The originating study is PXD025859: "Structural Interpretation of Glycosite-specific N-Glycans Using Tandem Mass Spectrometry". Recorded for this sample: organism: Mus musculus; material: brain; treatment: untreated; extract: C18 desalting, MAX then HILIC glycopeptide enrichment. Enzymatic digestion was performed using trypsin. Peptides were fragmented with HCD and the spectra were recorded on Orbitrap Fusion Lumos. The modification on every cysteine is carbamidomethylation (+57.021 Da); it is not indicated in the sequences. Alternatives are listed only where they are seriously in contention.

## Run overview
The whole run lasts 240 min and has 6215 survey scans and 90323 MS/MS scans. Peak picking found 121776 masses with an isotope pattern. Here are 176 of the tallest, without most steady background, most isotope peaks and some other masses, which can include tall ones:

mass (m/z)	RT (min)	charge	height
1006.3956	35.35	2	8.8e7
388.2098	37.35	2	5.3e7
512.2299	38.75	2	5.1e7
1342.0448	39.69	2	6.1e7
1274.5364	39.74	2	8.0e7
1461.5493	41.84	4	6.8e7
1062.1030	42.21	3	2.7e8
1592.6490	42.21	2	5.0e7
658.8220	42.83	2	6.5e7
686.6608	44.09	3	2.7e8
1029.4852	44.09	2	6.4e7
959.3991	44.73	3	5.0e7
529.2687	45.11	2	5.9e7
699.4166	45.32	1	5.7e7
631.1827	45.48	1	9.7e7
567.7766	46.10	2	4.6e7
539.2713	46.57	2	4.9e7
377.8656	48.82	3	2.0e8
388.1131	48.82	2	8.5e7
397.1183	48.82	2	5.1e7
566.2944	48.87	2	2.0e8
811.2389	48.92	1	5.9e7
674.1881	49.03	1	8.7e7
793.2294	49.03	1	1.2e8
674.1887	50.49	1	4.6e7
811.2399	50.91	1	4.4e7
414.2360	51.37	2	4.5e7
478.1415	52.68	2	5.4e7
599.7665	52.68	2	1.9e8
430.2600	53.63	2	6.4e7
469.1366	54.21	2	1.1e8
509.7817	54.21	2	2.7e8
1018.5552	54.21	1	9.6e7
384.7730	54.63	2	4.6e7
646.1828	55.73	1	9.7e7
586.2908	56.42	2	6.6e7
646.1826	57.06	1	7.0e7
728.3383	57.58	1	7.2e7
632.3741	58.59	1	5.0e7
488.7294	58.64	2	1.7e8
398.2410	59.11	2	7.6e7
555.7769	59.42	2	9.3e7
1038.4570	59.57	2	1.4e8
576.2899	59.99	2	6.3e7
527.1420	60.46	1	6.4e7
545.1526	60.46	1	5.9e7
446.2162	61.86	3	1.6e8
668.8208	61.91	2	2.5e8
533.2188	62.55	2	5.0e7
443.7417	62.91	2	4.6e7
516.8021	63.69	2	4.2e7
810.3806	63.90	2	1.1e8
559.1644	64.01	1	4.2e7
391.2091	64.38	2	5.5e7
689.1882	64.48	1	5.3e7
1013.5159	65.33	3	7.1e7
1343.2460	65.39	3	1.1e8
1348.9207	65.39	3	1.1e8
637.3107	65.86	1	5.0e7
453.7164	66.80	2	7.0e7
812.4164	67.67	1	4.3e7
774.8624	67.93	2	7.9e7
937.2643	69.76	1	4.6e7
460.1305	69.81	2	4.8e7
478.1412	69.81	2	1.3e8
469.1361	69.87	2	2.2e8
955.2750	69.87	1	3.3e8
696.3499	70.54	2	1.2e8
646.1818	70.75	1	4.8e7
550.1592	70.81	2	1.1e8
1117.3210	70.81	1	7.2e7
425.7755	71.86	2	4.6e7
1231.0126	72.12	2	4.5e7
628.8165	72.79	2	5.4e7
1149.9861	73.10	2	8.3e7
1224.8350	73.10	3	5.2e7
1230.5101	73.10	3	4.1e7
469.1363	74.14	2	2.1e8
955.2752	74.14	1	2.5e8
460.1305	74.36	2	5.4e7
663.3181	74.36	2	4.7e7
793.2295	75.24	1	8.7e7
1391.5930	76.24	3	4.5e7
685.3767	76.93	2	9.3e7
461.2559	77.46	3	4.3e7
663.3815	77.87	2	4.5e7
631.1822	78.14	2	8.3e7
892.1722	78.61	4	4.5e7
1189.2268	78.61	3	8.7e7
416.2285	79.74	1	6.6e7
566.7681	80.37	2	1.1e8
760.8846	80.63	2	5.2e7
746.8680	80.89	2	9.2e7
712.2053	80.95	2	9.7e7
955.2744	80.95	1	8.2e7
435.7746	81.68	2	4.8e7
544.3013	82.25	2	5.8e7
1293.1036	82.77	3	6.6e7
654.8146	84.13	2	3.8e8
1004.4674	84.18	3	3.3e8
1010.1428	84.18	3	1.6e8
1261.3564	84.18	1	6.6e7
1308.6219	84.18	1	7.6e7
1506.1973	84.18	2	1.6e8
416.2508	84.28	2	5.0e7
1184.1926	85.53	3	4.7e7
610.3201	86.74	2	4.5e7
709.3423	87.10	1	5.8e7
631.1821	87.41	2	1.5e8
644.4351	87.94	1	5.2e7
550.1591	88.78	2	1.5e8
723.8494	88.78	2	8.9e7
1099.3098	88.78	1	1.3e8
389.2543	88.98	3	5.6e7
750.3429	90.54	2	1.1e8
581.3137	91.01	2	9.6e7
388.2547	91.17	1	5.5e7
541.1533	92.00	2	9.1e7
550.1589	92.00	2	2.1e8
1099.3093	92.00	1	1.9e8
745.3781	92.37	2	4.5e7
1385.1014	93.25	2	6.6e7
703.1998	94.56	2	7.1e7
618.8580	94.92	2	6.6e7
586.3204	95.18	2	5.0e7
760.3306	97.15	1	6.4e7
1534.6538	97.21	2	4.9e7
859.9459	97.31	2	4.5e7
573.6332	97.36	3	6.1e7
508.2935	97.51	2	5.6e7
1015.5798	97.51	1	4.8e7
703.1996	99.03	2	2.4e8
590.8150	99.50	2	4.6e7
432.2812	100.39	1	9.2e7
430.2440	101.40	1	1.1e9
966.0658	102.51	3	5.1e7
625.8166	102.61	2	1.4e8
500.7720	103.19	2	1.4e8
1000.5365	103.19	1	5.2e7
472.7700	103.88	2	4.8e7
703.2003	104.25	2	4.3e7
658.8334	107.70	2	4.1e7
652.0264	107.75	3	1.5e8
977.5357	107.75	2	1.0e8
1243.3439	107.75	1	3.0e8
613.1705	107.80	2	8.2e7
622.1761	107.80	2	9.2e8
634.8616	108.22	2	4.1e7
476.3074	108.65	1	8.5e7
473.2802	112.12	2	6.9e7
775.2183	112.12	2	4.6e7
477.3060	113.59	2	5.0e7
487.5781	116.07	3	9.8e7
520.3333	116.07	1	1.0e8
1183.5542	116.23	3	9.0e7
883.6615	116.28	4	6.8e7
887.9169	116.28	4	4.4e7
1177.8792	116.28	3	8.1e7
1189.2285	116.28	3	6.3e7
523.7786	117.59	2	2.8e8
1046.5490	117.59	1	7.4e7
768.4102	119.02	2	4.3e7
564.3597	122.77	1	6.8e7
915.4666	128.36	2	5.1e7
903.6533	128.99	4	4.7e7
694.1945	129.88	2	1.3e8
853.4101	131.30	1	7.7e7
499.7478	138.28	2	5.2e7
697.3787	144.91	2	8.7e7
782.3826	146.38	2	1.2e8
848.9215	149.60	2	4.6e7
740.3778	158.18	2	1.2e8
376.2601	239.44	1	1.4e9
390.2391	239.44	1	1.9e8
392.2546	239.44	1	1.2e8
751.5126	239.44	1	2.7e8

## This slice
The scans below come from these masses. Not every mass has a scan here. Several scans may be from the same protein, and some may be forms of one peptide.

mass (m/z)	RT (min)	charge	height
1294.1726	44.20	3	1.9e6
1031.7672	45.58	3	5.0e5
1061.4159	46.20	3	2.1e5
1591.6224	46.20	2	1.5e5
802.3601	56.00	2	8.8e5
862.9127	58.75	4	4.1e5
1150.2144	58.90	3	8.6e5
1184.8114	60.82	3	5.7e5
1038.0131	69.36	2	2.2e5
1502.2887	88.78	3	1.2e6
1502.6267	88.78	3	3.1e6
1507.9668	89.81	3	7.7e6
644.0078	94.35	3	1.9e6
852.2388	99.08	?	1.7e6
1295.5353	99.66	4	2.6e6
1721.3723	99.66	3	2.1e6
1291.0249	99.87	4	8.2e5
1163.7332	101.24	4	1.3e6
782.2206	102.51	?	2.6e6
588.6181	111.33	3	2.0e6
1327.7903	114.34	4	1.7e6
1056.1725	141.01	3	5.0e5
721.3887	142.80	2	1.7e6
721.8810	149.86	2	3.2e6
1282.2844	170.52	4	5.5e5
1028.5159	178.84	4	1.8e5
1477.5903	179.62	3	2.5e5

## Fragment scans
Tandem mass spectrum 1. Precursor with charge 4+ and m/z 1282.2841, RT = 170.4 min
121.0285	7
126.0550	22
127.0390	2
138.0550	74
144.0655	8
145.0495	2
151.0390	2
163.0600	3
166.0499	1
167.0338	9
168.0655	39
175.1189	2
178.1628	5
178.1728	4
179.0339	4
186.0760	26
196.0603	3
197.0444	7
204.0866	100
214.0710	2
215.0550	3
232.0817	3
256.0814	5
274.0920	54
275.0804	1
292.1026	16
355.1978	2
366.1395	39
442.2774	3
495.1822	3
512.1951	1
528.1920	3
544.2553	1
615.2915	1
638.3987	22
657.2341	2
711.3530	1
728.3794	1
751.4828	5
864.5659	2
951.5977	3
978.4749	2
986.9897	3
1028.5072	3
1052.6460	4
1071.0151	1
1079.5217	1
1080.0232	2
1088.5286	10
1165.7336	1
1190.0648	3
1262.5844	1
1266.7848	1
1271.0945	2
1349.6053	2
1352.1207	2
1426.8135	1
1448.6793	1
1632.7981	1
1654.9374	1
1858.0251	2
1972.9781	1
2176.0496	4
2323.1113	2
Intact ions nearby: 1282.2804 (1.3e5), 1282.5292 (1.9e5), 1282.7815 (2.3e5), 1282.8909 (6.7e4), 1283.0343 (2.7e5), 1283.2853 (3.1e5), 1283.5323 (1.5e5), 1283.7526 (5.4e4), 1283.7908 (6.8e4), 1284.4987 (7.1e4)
Explained peaks:
175.1189 y1 +R
275.0804 b2 +CN
544.2553 b5 +LGV
615.2915 b6 +A
728.3794 b7 +I
711.3530 b7-NH3
138.0550 HexNAc fragment
144.0655 HexNAc fragment
168.0655 HexNAc-2H2O
186.0760 HexNAc-H2O
204.0866 HexNAc
274.0920 NeuAc-H2O
292.1026 NeuAc
366.1395 HexHexNAc
512.1951 HexHexNAcFuc
528.1920 Hex2HexNAc
657.2341 HexHexNAcNeuAc
986.9897 Y0++
1088.5286 Y1++
1190.0648 Y2++
1271.0945 Y3++
1352.1207 Y4++
1972.9781 Y0
2176.0496 Y1
Top candidate: CNLGVAIVSMVNNSTTHR carrying about 3153 Da of N-glycan of unsettled composition
Posterior probability: 0.90
Protein: Vesicular glutamate transporter 1 (Slc17a7, Q3TXX4)

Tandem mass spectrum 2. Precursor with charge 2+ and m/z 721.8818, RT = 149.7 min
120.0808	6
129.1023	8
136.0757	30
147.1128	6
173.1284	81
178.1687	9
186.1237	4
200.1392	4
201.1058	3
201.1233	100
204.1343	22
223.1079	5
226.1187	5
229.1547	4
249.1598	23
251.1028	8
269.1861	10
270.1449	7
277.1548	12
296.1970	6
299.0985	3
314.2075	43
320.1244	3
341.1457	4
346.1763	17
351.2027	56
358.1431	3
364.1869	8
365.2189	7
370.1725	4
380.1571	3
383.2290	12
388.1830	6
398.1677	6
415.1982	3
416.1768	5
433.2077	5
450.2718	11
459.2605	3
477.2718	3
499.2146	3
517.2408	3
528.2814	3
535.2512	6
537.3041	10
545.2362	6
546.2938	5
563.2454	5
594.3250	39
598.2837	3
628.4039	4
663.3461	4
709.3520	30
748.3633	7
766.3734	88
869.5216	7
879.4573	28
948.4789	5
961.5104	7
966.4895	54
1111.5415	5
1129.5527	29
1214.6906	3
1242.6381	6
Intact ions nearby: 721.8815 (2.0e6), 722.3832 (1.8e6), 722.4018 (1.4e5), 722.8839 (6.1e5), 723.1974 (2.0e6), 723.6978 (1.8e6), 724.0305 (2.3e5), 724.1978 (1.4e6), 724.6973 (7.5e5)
Explained peaks:
147.1128 y1 +K
879.4573 y8
966.4895 y9 +S
1129.5527 y10 +Y
1242.6381 y11 +L
201.1233 b2 +SI
314.2075 b3 +L
477.2718 b4 +Y
129.1023 y1-H2O
200.1392 y2-H2O
948.4789 y9-H2O
1111.5415 y10-H2O
296.1970 b3-H2O
459.2605 b4-H2O
546.2938 b5-H2O
173.1284 a2
223.1079 internal-YS-CO
249.1598 internal-LY-CO
251.1028 internal-YS
277.1548 internal-LY
346.1763 internal-LYS-H2O
364.1869 internal-LYS
120.0808 Imm-F
136.0757 Imm-Y
Top candidate: SILYSAGEFQ(+0.98)KAK
Posterior probability: 0.75
Protein: G2/M-phase specific E3 ubiquitin protein ligase (G2E3, F1N5U1, Bos taurus), if the peptide is right

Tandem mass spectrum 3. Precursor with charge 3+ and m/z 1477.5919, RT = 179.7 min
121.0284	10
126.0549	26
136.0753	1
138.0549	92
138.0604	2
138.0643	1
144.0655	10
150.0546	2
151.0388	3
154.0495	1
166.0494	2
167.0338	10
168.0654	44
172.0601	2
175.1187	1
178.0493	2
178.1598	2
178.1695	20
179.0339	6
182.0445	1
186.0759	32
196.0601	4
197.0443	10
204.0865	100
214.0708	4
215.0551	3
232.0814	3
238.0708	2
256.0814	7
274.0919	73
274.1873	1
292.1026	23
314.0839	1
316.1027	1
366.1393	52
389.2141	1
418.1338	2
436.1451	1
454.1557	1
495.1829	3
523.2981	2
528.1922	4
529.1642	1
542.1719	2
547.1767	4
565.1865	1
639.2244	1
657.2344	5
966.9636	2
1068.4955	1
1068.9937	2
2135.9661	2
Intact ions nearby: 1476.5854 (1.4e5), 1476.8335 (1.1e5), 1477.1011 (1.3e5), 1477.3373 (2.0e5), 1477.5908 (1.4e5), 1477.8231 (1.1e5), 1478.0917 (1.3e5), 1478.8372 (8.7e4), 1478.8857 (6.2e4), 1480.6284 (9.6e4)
Explained peaks: none
Top candidate: no reliable match

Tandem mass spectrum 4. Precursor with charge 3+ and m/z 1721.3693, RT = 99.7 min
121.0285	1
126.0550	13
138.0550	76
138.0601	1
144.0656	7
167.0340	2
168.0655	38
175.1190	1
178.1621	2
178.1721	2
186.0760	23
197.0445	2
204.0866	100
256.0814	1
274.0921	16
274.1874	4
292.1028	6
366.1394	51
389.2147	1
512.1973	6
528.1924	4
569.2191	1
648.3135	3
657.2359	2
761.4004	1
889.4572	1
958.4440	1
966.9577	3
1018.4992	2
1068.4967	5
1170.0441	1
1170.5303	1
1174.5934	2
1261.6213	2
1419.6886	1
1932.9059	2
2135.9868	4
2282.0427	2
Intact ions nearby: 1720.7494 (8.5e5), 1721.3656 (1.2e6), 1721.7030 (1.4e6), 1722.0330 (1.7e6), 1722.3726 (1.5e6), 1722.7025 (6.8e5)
Explained peaks:
175.1190 y1 +R
274.1874 y2 +V
389.2147 y3 +D
648.3135 y5 +CV
761.4004 y6 +I
889.4572 y7 +Q
1018.4992 y8 +E
1174.5934 y10 +GV
1261.6213 y11 +S
1419.6886 y13 +GT
138.0550 HexNAc fragment
144.0656 HexNAc fragment
168.0655 HexNAc-2H2O
186.0760 HexNAc-H2O
204.0866 HexNAc
274.0921 NeuAc-H2O
292.1028 NeuAc
366.1394 HexHexNAc
512.1973 HexHexNAcFuc
528.1924 Hex2HexNAc
657.2359 HexHexNAcNeuAc
966.9577 Y0++
1068.4967 Y1++
1170.0441 Y2++
1932.9059 Y0
2135.9868 Y1
2282.0427 Y1+Fuc
Top candidate: SPQSNGTSGVEQICVDVR plus an N-glycan near 3227 Da; its composition is open, taking the precursor as the M+2 isotope peak
Posterior probability: 0.90
Protein: Neuronal membrane glycoprotein M6-b (Gpm6b, P35803)

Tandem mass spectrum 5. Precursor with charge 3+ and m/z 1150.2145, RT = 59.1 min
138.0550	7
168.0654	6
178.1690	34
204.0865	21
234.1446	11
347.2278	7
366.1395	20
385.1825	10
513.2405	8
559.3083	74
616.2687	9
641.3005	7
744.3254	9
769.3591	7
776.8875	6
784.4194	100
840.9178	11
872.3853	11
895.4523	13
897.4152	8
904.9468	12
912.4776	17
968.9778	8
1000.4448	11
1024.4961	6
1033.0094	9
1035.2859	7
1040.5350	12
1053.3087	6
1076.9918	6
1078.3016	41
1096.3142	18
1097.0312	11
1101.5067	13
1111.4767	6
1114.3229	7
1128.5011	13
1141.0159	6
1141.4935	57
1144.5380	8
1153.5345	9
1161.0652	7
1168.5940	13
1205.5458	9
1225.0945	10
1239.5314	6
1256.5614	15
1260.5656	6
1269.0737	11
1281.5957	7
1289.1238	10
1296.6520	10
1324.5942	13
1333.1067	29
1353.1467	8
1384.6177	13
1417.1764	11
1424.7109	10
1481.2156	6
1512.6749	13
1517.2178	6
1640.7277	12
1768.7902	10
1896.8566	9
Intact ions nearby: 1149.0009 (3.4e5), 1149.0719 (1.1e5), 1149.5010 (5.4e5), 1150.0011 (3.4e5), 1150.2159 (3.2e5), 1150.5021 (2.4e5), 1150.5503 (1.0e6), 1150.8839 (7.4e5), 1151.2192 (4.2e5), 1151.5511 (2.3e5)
Explained peaks:
234.1446 y2 +SK
347.2278 y3 +L
559.3083 y5 +PD
784.4194 y7 +PQ
912.4776 y8 +Q
1040.5350 y9 +Q
1168.5940 y10 +Q
1296.6520 y11 +Q
1424.7109 y12 +Q
776.8875 y13++ +Q
840.9178 y14++ +Q
904.9468 y15++ +Q
968.9778 y16++ +Q
1033.0094 y17++ +Q
1097.0312 y18++ +Q
1161.0652 y19++ +Q
1225.0945 y20++ +Q
1289.1238 y21++ +Q
1353.1467 y22++ +Q
1417.1764 y23++ +Q
1481.2156 y24++ +Q
616.2687 b7
744.3254 b8 +Q
872.3853 b9 +Q
1000.4448 b10 +Q
1128.5011 b11 +Q
1256.5614 b12 +Q
1384.6177 b13 +Q
1512.6749 b14 +Q
1640.7277 b15 +Q
1768.7902 b16 +Q
1896.8566 b17 +Q
895.4523 y8-NH3
1024.4961 y17-NH3++
1111.4767 b11-NH3
1239.5314 b12-NH3
1144.5380 p-NH3+++
385.1825 internal-QQQ
513.2405 internal-QQQQ
Top candidate: GSASNAQQQQQQQQQQQQQQQQQPQPDLSK
Posterior probability: 0.99
Protein: Glucocorticoid receptor (Nr3c1, P06537)

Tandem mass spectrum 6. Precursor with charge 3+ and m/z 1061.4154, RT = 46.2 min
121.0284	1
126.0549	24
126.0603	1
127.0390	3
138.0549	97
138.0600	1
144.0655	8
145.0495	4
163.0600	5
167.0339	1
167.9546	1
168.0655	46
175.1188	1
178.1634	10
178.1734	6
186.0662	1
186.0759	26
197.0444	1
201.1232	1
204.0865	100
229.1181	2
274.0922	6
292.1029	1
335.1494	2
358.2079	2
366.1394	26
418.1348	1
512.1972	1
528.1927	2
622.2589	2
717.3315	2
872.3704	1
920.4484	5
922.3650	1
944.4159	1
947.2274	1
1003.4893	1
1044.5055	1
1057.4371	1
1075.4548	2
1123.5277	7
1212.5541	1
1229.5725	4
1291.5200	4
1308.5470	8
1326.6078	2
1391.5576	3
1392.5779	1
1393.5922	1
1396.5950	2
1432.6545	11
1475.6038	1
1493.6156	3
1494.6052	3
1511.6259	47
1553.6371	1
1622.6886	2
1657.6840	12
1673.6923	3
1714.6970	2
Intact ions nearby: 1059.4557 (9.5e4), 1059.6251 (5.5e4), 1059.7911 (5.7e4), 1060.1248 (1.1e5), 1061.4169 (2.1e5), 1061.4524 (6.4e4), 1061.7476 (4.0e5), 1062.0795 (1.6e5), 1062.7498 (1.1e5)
Explained peaks:
175.1188 y1 +R
335.1494 y2 +C
622.2589 y5 +GTE
922.3650 y8 +GEN
229.1181 b2 +DL
201.1232 a2
138.0549 HexNAc fragment
144.0655 HexNAc fragment
168.0655 HexNAc-2H2O
186.0759 HexNAc-H2O
204.0865 HexNAc
366.1394 HexHexNAc
512.1972 HexHexNAcFuc
528.1927 Hex2HexNAc
1308.5470 Y0
1511.6259 Y1
1657.6840 Y1+Fuc
1714.6970 Y2
Top candidate: DLASGENGTECR carrying about 1874 Da of N-glycan of unsettled composition
Posterior probability: 0.90
Protein: Chondroitin sulfate proteoglycan 5 (Cspg5, Q71M36)

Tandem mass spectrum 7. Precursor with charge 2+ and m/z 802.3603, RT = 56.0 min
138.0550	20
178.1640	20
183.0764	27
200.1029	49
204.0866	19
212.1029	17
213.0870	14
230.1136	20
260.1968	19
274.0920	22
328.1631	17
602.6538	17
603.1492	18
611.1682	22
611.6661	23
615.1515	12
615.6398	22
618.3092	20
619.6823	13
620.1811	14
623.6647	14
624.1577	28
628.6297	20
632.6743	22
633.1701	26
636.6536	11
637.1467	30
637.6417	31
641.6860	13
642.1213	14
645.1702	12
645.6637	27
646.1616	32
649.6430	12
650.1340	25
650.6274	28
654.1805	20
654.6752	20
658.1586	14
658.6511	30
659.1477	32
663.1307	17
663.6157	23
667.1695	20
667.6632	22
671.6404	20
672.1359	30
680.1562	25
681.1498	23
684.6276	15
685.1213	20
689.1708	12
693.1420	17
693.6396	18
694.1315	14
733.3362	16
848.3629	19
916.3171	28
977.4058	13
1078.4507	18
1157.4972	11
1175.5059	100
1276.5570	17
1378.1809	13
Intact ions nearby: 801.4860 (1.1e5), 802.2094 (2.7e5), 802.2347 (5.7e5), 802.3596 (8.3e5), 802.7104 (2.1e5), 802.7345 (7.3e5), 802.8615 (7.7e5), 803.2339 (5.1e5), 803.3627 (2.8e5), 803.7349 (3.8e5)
Explained peaks:
260.1968 y2 +LK
618.3092 y5 +NED
733.3362 y6 +D
848.3629 y7 +D
977.4058 y8 +E
1078.4507 y9 +T
1175.5059 y10 +P
1276.5570 y11 +T
200.1029 b2 +AQ
328.1631 b3 +Q
1157.4972 y10-H2O
183.0764 b2-NH3
Top candidate: AQQTPTEDDNEDLK
Posterior probability: 0.99
Protein: Microtubule cross-linking factor 3 (Mtcl3, Q6NZL0)

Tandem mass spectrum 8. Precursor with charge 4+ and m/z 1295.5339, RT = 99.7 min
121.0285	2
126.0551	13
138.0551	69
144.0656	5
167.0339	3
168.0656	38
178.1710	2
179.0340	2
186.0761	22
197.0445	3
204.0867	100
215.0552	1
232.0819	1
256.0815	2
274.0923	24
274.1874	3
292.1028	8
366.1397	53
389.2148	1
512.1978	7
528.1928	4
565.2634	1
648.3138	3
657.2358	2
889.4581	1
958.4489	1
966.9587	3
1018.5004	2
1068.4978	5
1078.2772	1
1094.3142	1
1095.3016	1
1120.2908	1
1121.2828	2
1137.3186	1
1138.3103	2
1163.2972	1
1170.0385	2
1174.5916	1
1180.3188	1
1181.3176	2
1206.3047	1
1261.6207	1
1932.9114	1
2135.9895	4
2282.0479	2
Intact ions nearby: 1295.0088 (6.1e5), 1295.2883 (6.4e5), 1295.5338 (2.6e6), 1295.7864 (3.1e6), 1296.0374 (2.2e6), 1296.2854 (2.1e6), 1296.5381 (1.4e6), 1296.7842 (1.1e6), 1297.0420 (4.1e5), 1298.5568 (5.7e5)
Explained peaks:
274.1874 y2 +VR
389.2148 y3 +D
648.3138 y5 +CV
889.4581 y7 +QI
1018.5004 y8 +E
1174.5916 y10 +GV
1261.6207 y11 +S
138.0551 HexNAc fragment
144.0656 HexNAc fragment
168.0656 HexNAc-2H2O
186.0761 HexNAc-H2O
204.0867 HexNAc
274.0923 NeuAc-H2O
292.1028 NeuAc
366.1397 HexHexNAc
512.1978 HexHexNAcFuc
528.1928 Hex2HexNAc
657.2358 HexHexNAcNeuAc
966.9587 Y0++
1068.4978 Y1++
1170.0385 Y2++
1932.9114 Y0
2135.9895 Y1
2282.0479 Y1+Fuc
Top candidate: SPQSNGTSGVEQICVDVR with an N-glycan of about 3244 Da, composition not settled, taking the precursor as the M+2 isotope peak
Posterior probability: 0.90
Protein: Neuronal membrane glycoprotein M6-b (Gpm6b, P35803)

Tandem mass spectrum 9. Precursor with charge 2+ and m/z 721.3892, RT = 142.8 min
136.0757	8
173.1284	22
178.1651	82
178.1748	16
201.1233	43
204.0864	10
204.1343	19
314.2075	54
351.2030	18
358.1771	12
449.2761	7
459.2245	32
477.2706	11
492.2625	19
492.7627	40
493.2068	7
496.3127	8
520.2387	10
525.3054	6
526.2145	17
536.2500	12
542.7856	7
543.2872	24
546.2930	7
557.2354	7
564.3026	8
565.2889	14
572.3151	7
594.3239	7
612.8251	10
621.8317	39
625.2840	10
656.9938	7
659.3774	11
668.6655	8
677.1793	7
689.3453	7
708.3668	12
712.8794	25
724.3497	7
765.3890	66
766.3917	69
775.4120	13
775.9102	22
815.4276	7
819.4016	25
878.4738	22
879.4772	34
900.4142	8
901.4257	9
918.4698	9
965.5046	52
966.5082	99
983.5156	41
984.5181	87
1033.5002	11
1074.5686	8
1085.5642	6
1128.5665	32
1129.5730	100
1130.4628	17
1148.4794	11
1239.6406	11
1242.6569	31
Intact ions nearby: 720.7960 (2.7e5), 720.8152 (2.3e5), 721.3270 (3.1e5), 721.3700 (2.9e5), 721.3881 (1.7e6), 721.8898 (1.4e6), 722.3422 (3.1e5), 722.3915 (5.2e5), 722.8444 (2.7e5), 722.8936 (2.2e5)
Explained peaks:
878.4738 y8
965.5046 y9 +S
1128.5665 y10 +Y
201.1233 b2 +SI
314.2075 b3 +L
477.2706 b4 +Y
564.3026 b5 +S
546.2930 b5-H2O
173.1284 a2
449.2761 a4
712.8794 p-NH3++
136.0757 Imm-Y
Top candidate: SILYSAGEFQKAK
Posterior probability: 0.90
Protein: G2/M-phase specific E3 ubiquitin protein ligase (G2E3, F1N5U1, Bos taurus)

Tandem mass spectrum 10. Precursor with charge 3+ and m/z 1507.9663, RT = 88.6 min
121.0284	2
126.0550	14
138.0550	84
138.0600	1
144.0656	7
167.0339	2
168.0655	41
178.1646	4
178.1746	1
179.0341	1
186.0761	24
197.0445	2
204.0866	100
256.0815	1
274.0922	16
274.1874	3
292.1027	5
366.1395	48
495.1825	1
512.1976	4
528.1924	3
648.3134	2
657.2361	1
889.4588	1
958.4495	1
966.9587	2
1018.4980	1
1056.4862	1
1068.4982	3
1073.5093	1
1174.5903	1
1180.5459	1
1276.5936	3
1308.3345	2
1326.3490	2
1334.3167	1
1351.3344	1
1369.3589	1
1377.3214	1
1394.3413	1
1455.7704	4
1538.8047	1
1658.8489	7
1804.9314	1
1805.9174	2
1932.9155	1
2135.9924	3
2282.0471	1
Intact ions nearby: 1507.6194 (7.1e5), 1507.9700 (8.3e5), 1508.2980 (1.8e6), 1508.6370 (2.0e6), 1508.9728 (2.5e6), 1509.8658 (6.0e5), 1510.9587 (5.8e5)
Explained peaks:
274.1874 y2 +VR
648.3134 y5 +CVD
889.4588 y7 +QI
1018.4980 y8 +E
1174.5903 y10 +GV
138.0550 HexNAc fragment
144.0656 HexNAc fragment
168.0655 HexNAc-2H2O
186.0761 HexNAc-H2O
204.0866 HexNAc
366.1395 HexHexNAc
512.1976 HexHexNAcFuc
528.1924 Hex2HexNAc
966.9587 Y0++
1068.4982 Y1++
1932.9155 Y0
2135.9924 Y1
2282.0471 Y1+Fuc
Top candidate: SPQSNGTSGVEQICVDVR, glycosylated (about 2588 Da of glycan, composition uncertain), taking the precursor as the M+1 isotope peak
Posterior probability: 0.90
Protein: Neuronal membrane glycoprotein M6-b (Gpm6b, P35803)

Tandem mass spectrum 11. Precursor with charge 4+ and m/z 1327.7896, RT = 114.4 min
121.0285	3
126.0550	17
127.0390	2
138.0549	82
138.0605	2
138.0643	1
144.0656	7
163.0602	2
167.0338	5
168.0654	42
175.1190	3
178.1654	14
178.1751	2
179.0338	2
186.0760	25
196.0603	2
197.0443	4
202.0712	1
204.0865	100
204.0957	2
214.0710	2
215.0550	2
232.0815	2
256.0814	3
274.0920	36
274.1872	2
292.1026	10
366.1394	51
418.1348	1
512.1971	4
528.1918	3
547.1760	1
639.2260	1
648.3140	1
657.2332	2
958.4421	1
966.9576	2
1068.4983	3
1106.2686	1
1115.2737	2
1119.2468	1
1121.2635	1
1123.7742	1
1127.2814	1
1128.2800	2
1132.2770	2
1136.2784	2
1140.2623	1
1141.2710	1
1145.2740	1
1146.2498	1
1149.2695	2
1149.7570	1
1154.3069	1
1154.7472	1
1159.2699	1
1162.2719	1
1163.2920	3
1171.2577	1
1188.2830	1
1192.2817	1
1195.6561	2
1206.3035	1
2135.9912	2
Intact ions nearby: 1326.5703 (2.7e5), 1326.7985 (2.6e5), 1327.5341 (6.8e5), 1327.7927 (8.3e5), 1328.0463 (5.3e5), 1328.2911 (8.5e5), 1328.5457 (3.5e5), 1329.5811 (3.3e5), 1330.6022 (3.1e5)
Explained peaks: none
Top candidate: unassigned

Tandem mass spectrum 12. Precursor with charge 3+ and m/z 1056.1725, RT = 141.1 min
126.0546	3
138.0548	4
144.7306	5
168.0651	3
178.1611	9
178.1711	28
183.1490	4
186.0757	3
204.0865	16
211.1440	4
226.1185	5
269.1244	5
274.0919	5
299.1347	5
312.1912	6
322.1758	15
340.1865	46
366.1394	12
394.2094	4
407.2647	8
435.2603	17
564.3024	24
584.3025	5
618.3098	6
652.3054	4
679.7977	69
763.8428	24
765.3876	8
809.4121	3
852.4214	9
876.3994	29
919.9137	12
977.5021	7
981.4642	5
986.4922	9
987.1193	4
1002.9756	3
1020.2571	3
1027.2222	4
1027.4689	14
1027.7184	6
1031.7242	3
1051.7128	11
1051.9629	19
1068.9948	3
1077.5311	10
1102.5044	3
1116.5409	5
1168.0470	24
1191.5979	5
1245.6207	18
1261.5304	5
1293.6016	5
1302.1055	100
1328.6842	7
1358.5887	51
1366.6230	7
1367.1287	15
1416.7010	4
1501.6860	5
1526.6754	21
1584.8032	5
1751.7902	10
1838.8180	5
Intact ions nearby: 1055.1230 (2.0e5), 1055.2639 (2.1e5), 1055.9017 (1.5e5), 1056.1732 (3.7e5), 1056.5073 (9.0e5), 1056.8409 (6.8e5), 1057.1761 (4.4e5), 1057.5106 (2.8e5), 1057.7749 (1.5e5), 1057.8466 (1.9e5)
Explained peaks:
618.3098 y6
1261.5304 y11
1358.5887 y12 +P
679.7977 y12++
1526.6754 y14 +PA
763.8428 y14++
1751.7902 y16 +PQ
876.3994 y16++
1838.8180 y17 +S
919.9137 y17++
1068.9948 y20++ +GQI
1168.0470 y22++ +PT
1302.1055 y25++ +PGN
1366.6230 y26++ +E
981.4642 y28+++ +PL
322.1758 b3 +(-17.03)-QLP
435.2603 b4 +L
564.3024 b5 +E
1328.6842 b13
1293.6016 y25-NH3++
407.2647 a4
183.1490 internal-LP-CO
211.1440 internal-LP
226.1185 internal-PQ
269.1244 internal-PGN
340.1865 internal-PLE
394.2094 internal-PQPA
584.3025 internal-PTGQIS
1367.1287 y26++ isotope
Top candidate: (-17.03)-QLPLEPGNPTGQISPQPAPPQEECPSSEAK
Posterior probability: 0.90
Protein: MAP7 domain-containing protein 1 (Map7d1, A2AJI0)

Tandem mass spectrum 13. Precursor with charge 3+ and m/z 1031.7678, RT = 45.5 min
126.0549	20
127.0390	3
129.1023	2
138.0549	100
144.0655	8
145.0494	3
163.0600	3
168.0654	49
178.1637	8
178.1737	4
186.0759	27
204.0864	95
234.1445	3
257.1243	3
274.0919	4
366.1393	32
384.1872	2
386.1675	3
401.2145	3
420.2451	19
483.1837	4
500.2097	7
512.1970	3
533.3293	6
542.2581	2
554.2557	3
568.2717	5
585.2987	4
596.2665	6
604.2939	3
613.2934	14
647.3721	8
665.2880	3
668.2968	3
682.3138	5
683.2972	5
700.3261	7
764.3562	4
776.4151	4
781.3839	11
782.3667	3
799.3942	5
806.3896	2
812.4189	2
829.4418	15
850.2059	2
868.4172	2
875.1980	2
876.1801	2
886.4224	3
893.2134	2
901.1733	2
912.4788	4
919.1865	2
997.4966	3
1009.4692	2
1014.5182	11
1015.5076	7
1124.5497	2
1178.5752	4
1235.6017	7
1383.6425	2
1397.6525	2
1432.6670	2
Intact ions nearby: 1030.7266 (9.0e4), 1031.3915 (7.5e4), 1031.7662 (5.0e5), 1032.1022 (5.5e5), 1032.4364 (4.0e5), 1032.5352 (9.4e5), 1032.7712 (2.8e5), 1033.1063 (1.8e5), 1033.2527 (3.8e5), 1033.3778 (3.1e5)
Explained peaks: none
Top candidate: no peptide assigned

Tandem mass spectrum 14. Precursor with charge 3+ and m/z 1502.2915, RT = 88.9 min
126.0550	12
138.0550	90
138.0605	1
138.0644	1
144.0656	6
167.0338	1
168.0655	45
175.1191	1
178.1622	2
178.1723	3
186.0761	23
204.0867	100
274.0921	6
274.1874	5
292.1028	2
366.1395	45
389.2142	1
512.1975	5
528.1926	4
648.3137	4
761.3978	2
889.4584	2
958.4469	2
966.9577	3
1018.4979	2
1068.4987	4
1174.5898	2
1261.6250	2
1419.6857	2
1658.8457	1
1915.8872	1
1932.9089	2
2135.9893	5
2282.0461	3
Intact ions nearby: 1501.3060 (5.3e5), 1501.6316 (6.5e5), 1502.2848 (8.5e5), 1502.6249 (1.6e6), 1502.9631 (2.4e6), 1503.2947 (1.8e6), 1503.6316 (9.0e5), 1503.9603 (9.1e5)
Explained peaks:
175.1191 y1 +R
274.1874 y2 +V
389.2142 y3 +D
648.3137 y5 +CV
761.3978 y6 +I
889.4584 y7 +Q
1018.4979 y8 +E
1174.5898 y10 +GV
1261.6250 y11 +S
1419.6857 y13 +GT
138.0550 HexNAc fragment
144.0656 HexNAc fragment
168.0655 HexNAc-2H2O
186.0761 HexNAc-H2O
204.0867 HexNAc
274.0921 NeuAc-H2O
292.1028 NeuAc
366.1395 HexHexNAc
512.1975 HexHexNAcFuc
528.1926 Hex2HexNAc
966.9577 Y0++
1068.4987 Y1++
1932.9089 Y0
2135.9893 Y1
2282.0461 Y1+Fuc
Top candidate: SPQSNGTSGVEQICVDVR with an N-glycan of about 2571 Da, composition not settled, taking the precursor as the M+1 isotope peak
Posterior probability: 0.90
Protein: Neuronal membrane glycoprotein M6-b (Gpm6b, P35803)

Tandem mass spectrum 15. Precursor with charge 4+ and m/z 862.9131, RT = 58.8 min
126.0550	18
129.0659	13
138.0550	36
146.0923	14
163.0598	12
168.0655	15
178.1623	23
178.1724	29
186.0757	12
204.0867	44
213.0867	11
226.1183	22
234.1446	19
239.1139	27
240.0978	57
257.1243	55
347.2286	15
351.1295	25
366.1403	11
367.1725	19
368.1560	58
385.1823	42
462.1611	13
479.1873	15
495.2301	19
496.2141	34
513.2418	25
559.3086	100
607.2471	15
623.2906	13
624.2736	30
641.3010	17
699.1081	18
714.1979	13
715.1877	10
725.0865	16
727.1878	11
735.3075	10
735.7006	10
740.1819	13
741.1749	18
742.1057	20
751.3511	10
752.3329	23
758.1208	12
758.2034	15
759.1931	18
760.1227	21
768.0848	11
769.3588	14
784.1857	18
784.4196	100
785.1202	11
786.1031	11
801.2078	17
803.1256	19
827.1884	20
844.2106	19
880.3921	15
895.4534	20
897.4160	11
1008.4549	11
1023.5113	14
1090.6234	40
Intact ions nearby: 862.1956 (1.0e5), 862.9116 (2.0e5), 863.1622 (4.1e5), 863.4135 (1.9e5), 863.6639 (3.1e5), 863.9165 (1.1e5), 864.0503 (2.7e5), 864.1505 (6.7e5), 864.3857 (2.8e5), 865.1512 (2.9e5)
The same neutral mass as scan 5, at another charge and at about the same time. The peaks in common include scan 5's y2, y3, y5 and y7.
Explained peaks:
234.1446 y2 +SK
347.2286 y3 +L
559.3086 y5 +PD
784.4196 y7 +PQ
895.4534 y8-NH3
1023.5113 y9-NH3
Top candidate: GSASNAQQQQQQQQQQQQQQQQQPQPDLSK
Posterior probability: 0.60
Protein: Glucocorticoid receptor (Nr3c1, P06537), if the peptide is right

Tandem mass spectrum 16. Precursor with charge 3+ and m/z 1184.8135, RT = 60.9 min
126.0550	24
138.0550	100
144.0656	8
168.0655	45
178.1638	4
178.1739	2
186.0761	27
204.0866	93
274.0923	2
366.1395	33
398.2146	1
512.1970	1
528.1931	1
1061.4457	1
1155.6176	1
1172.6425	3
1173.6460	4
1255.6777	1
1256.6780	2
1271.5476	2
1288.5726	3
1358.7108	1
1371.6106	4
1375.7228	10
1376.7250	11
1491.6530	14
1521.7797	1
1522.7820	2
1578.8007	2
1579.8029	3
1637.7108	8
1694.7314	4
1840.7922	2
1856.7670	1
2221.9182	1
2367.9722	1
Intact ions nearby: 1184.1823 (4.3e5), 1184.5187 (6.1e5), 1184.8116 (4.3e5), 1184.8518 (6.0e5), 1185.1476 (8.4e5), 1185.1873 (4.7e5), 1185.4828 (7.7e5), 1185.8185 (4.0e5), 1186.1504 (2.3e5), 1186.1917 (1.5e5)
Explained peaks: none
Top candidate: no peptide assigned

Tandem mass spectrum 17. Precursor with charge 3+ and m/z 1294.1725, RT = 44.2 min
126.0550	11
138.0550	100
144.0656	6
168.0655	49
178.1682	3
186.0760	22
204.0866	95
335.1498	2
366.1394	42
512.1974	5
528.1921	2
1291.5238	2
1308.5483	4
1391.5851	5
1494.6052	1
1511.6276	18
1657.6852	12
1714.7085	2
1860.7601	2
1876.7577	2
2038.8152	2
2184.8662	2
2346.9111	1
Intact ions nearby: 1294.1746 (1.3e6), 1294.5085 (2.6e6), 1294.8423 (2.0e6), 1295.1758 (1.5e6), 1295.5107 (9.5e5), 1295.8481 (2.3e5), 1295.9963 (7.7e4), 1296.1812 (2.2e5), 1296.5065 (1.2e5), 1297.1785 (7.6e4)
Explained peaks: none
Top candidate: no peptide assigned

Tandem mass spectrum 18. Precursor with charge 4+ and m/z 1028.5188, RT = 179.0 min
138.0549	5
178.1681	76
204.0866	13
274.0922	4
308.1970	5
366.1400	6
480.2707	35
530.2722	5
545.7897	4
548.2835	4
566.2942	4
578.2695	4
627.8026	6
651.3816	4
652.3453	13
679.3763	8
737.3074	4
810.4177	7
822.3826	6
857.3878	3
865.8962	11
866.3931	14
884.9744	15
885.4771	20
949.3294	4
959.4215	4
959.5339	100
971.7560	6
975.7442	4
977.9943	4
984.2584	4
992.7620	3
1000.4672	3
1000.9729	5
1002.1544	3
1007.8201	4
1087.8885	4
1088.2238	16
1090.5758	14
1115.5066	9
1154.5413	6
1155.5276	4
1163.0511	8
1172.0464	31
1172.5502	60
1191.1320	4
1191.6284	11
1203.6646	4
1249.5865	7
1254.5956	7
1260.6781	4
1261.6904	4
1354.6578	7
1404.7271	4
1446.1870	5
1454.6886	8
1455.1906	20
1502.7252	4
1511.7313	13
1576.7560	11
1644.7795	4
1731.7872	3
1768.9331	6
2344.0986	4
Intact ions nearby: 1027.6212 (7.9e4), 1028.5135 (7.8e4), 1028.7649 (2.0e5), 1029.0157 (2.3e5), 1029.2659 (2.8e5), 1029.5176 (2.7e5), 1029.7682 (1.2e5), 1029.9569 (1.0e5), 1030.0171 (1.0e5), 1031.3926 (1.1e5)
Explained peaks:
652.3453 y5
959.5339 y8 +PPL
480.2707 y8++
1090.5758 y9 +M
545.7897 y9++
1203.6646 y10 +L
1260.6781 y11 +G
1404.7271 y13 +GS
1768.9331 y17
884.9744 y17++
1191.1320 y23++
1155.5276 b10
578.2695 b10++
1254.5956 b11 +V
627.8026 b11++
822.3826 b15++
865.8962 b16++ +S
1000.4672 b19++ +PTA
1115.5066 b21++ +TE
1172.0464 b22++ +I
1454.6886 b29++
1576.7560 b31++ +LM
857.3878 b16-NH3++
1163.0511 b22-H2O++
1446.1870 b29-NH3++
1502.7252 b30-NH3++
308.1970 internal-PPL
866.3931 b16++ isotope
885.4771 y17++ isotope
1000.9729 b19++ isotope
1172.5502 b22++ isotope
1191.6284 y23++ isotope
1261.6904 y11 isotope
1455.1906 b29++ isotope
Top candidate: SQQQKPEEEAVSSSQSPTATEIPGPLGSGLMPPLPFFNK
Posterior probability: 0.90
Protein: Reticulon-1 (Rtn1, Q8K0T0)

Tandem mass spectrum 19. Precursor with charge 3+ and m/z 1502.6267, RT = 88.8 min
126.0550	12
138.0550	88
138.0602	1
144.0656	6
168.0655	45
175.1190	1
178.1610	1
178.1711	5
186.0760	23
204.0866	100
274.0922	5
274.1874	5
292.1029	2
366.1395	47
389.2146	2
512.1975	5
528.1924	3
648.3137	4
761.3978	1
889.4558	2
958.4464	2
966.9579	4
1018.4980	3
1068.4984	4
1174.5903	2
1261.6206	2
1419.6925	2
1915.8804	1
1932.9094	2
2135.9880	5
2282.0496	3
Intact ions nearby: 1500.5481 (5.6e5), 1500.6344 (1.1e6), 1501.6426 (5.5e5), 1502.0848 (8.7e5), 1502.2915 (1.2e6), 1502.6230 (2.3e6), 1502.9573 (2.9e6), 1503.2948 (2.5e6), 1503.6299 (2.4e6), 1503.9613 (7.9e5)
Explained peaks:
175.1190 y1 +R
274.1874 y2 +V
389.2146 y3 +D
648.3137 y5 +CV
761.3978 y6 +I
889.4558 y7 +Q
1018.4980 y8 +E
1174.5903 y10 +GV
1261.6206 y11 +S
1419.6925 y13 +GT
138.0550 HexNAc fragment
144.0656 HexNAc fragment
168.0655 HexNAc-2H2O
186.0760 HexNAc-H2O
204.0866 HexNAc
274.0922 NeuAc-H2O
292.1029 NeuAc
366.1395 HexHexNAc
512.1975 HexHexNAcFuc
528.1924 Hex2HexNAc
966.9579 Y0++
1068.4984 Y1++
1932.9094 Y0
2135.9880 Y1
2282.0496 Y1+Fuc
Top candidate: SPQSNGTSGVEQICVDVR carrying about 2571 Da of N-glycan of unsettled composition, taking the precursor as the M+2 isotope peak
Posterior probability: 0.90
Protein: Neuronal membrane glycoprotein M6-b (Gpm6b, P35803)

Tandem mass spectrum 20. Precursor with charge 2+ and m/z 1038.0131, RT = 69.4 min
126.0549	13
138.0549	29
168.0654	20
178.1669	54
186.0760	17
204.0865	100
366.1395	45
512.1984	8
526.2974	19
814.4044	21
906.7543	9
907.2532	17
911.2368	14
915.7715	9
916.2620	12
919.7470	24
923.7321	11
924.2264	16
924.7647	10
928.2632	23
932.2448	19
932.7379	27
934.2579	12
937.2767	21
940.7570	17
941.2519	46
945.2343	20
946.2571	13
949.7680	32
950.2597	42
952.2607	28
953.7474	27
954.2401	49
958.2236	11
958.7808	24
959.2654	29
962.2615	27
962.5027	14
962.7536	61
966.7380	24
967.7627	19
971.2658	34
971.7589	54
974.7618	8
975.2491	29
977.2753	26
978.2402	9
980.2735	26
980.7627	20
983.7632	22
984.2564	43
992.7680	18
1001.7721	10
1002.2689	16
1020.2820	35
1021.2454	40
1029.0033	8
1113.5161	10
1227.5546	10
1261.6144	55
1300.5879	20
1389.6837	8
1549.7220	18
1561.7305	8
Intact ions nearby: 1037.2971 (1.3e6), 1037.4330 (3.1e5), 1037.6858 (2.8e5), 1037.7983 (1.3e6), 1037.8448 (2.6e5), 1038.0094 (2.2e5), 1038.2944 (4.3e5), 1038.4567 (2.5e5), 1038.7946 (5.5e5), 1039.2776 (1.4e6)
Explained peaks:
526.2974 y5
962.5027 y10
1261.6144 y13 +PDS
1389.6837 y14 +Q
814.4044 b9
1113.5161 b12 +PDS
1549.7220 b17
1029.0033 p-H2O++
Top candidate: SLAASGAQQPDSPGGPQPPGQK
Posterior probability: 0.60
Protein: Intracellular hyaluronan-binding protein 4 (Habp4, Q9JKS5), if the peptide is right

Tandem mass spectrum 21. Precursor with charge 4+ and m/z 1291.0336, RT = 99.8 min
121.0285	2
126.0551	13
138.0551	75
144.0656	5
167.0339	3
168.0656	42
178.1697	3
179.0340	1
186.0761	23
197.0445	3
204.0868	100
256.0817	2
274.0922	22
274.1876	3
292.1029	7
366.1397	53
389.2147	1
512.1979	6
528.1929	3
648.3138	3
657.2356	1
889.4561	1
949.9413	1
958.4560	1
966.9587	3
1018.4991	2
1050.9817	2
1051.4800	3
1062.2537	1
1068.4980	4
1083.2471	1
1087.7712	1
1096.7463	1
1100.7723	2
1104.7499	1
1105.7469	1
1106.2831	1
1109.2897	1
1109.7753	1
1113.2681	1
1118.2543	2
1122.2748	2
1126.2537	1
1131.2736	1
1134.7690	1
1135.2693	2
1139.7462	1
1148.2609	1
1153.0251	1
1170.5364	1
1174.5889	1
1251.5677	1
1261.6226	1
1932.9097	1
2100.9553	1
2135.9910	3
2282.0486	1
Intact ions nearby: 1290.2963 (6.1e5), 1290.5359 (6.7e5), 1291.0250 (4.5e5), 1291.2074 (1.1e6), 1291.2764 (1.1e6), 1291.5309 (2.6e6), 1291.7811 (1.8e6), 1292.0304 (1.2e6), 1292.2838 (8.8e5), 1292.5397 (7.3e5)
Explained peaks:
274.1876 y2 +VR
389.2147 y3 +D
648.3138 y5 +CV
889.4561 y7 +QI
1018.4991 y8 +E
1174.5889 y10 +GV
1261.6226 y11 +S
138.0551 HexNAc fragment
144.0656 HexNAc fragment
168.0656 HexNAc-2H2O
186.0761 HexNAc-H2O
204.0868 HexNAc
274.0922 NeuAc-H2O
292.1029 NeuAc
366.1397 HexHexNAc
512.1979 HexHexNAcFuc
528.1929 Hex2HexNAc
657.2356 HexHexNAcNeuAc
966.9587 Y0++
1068.4980 Y1++
1932.9097 Y0
2135.9910 Y1
2282.0486 Y1+Fuc
Top candidate: SPQSNGTSGVEQICVDVR with an N-glycan of about 3227 Da, composition not settled, taking the precursor as the M+1 isotope peak
Posterior probability: 0.90
Protein: Neuronal membrane glycoprotein M6-b (Gpm6b, P35803)

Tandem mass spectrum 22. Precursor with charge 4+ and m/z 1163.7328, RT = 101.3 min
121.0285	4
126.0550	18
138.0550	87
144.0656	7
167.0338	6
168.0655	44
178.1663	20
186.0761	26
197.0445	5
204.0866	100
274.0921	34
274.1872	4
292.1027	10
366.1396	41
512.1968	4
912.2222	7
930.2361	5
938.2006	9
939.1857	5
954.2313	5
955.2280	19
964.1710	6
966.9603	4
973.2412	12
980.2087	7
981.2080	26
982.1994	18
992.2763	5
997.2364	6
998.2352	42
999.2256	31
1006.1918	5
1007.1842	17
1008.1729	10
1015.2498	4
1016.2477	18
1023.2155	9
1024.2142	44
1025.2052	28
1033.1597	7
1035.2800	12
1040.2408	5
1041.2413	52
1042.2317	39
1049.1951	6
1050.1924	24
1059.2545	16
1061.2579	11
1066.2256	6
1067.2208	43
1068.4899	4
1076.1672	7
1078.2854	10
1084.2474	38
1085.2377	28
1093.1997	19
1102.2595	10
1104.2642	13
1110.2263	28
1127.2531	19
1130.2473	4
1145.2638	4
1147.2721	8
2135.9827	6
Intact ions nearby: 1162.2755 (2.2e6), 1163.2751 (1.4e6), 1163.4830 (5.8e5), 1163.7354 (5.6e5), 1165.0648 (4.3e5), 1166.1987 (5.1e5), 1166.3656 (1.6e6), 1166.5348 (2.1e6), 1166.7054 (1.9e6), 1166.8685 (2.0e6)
Explained peaks: none
Top candidate: no confident match

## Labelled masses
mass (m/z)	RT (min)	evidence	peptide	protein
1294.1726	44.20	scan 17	not assigned	-
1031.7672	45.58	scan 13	not assigned	-
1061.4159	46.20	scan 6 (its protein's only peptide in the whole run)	DLASGENGTECR carrying about 1874 Da of N-glycan of unsettled composition	Cspg5 (rests on one peptide)
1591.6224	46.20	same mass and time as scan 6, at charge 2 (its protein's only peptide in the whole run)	DLASGENGTECR carrying about 1874 Da of N-glycan of unsettled composition	Cspg5 (rests on one peptide)
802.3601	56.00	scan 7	AQQTPTEDDNEDLK	Mtcl3
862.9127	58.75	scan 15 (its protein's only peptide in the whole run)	GSASNAQQQQQQQQQQQQQQQQQPQPDLSK (uncertain)	Nr3c1, if the peptide is right (rests on one peptide)
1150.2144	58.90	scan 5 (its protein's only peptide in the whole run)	GSASNAQQQQQQQQQQQQQQQQQPQPDLSK	Nr3c1 (rests on one peptide)
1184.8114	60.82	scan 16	not assigned	-
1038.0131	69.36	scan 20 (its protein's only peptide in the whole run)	SLAASGAQQPDSPGGPQPPGQK (uncertain)	Habp4, if the peptide is right (rests on one peptide)
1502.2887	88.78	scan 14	SPQSNGTSGVEQICVDVR plus an N-glycan near 2571 Da; its composition is open, taking the precursor as the M+1 isotope peak	Gpm6b
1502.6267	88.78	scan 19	SPQSNGTSGVEQICVDVR with an N-glycan of about 2571 Da, composition not settled, taking the precursor as the M+2 isotope peak	Gpm6b
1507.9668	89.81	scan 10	SPQSNGTSGVEQICVDVR with an N-glycan of about 2588 Da, composition not settled, taking the precursor as the M+1 isotope peak	Gpm6b
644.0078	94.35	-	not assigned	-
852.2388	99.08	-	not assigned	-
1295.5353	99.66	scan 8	SPQSNGTSGVEQICVDVR plus an N-glycan near 3244 Da; its composition is open, taking the precursor as the M+2 isotope peak	Gpm6b
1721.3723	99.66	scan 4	SPQSNGTSGVEQICVDVR, glycosylated (about 3227 Da of glycan, composition uncertain), taking the precursor as the M+2 isotope peak	Gpm6b
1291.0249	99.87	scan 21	SPQSNGTSGVEQICVDVR plus an N-glycan near 3227 Da; its composition is open, taking the precursor as the M+1 isotope peak	Gpm6b
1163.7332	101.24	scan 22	not assigned	-
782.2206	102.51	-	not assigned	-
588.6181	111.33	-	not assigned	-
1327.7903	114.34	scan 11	not assigned	-
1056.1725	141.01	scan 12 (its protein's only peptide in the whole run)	(-17.03)-QLPLEPGNPTGQISPQPAPPQEECPSSEAK	Map7d1 (rests on one peptide)
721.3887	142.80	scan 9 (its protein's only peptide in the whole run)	SILYSAGEFQKAK	G2E3 (rests on one peptide)
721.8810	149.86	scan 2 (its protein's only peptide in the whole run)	SILYSAGEFQ(+0.98)KAK (uncertain)	G2E3, if the peptide is right (rests on one peptide)
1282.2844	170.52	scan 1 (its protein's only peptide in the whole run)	CNLGVAIVSMVNNSTTHR carrying about 3153 Da of N-glycan of unsettled composition	Slc17a7 (rests on one peptide)
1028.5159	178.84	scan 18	SQQQKPEEEAVSSSQSPTATEIPGPLGSGLMPPLPFFNK	Rtn1
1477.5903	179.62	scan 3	not assigned	-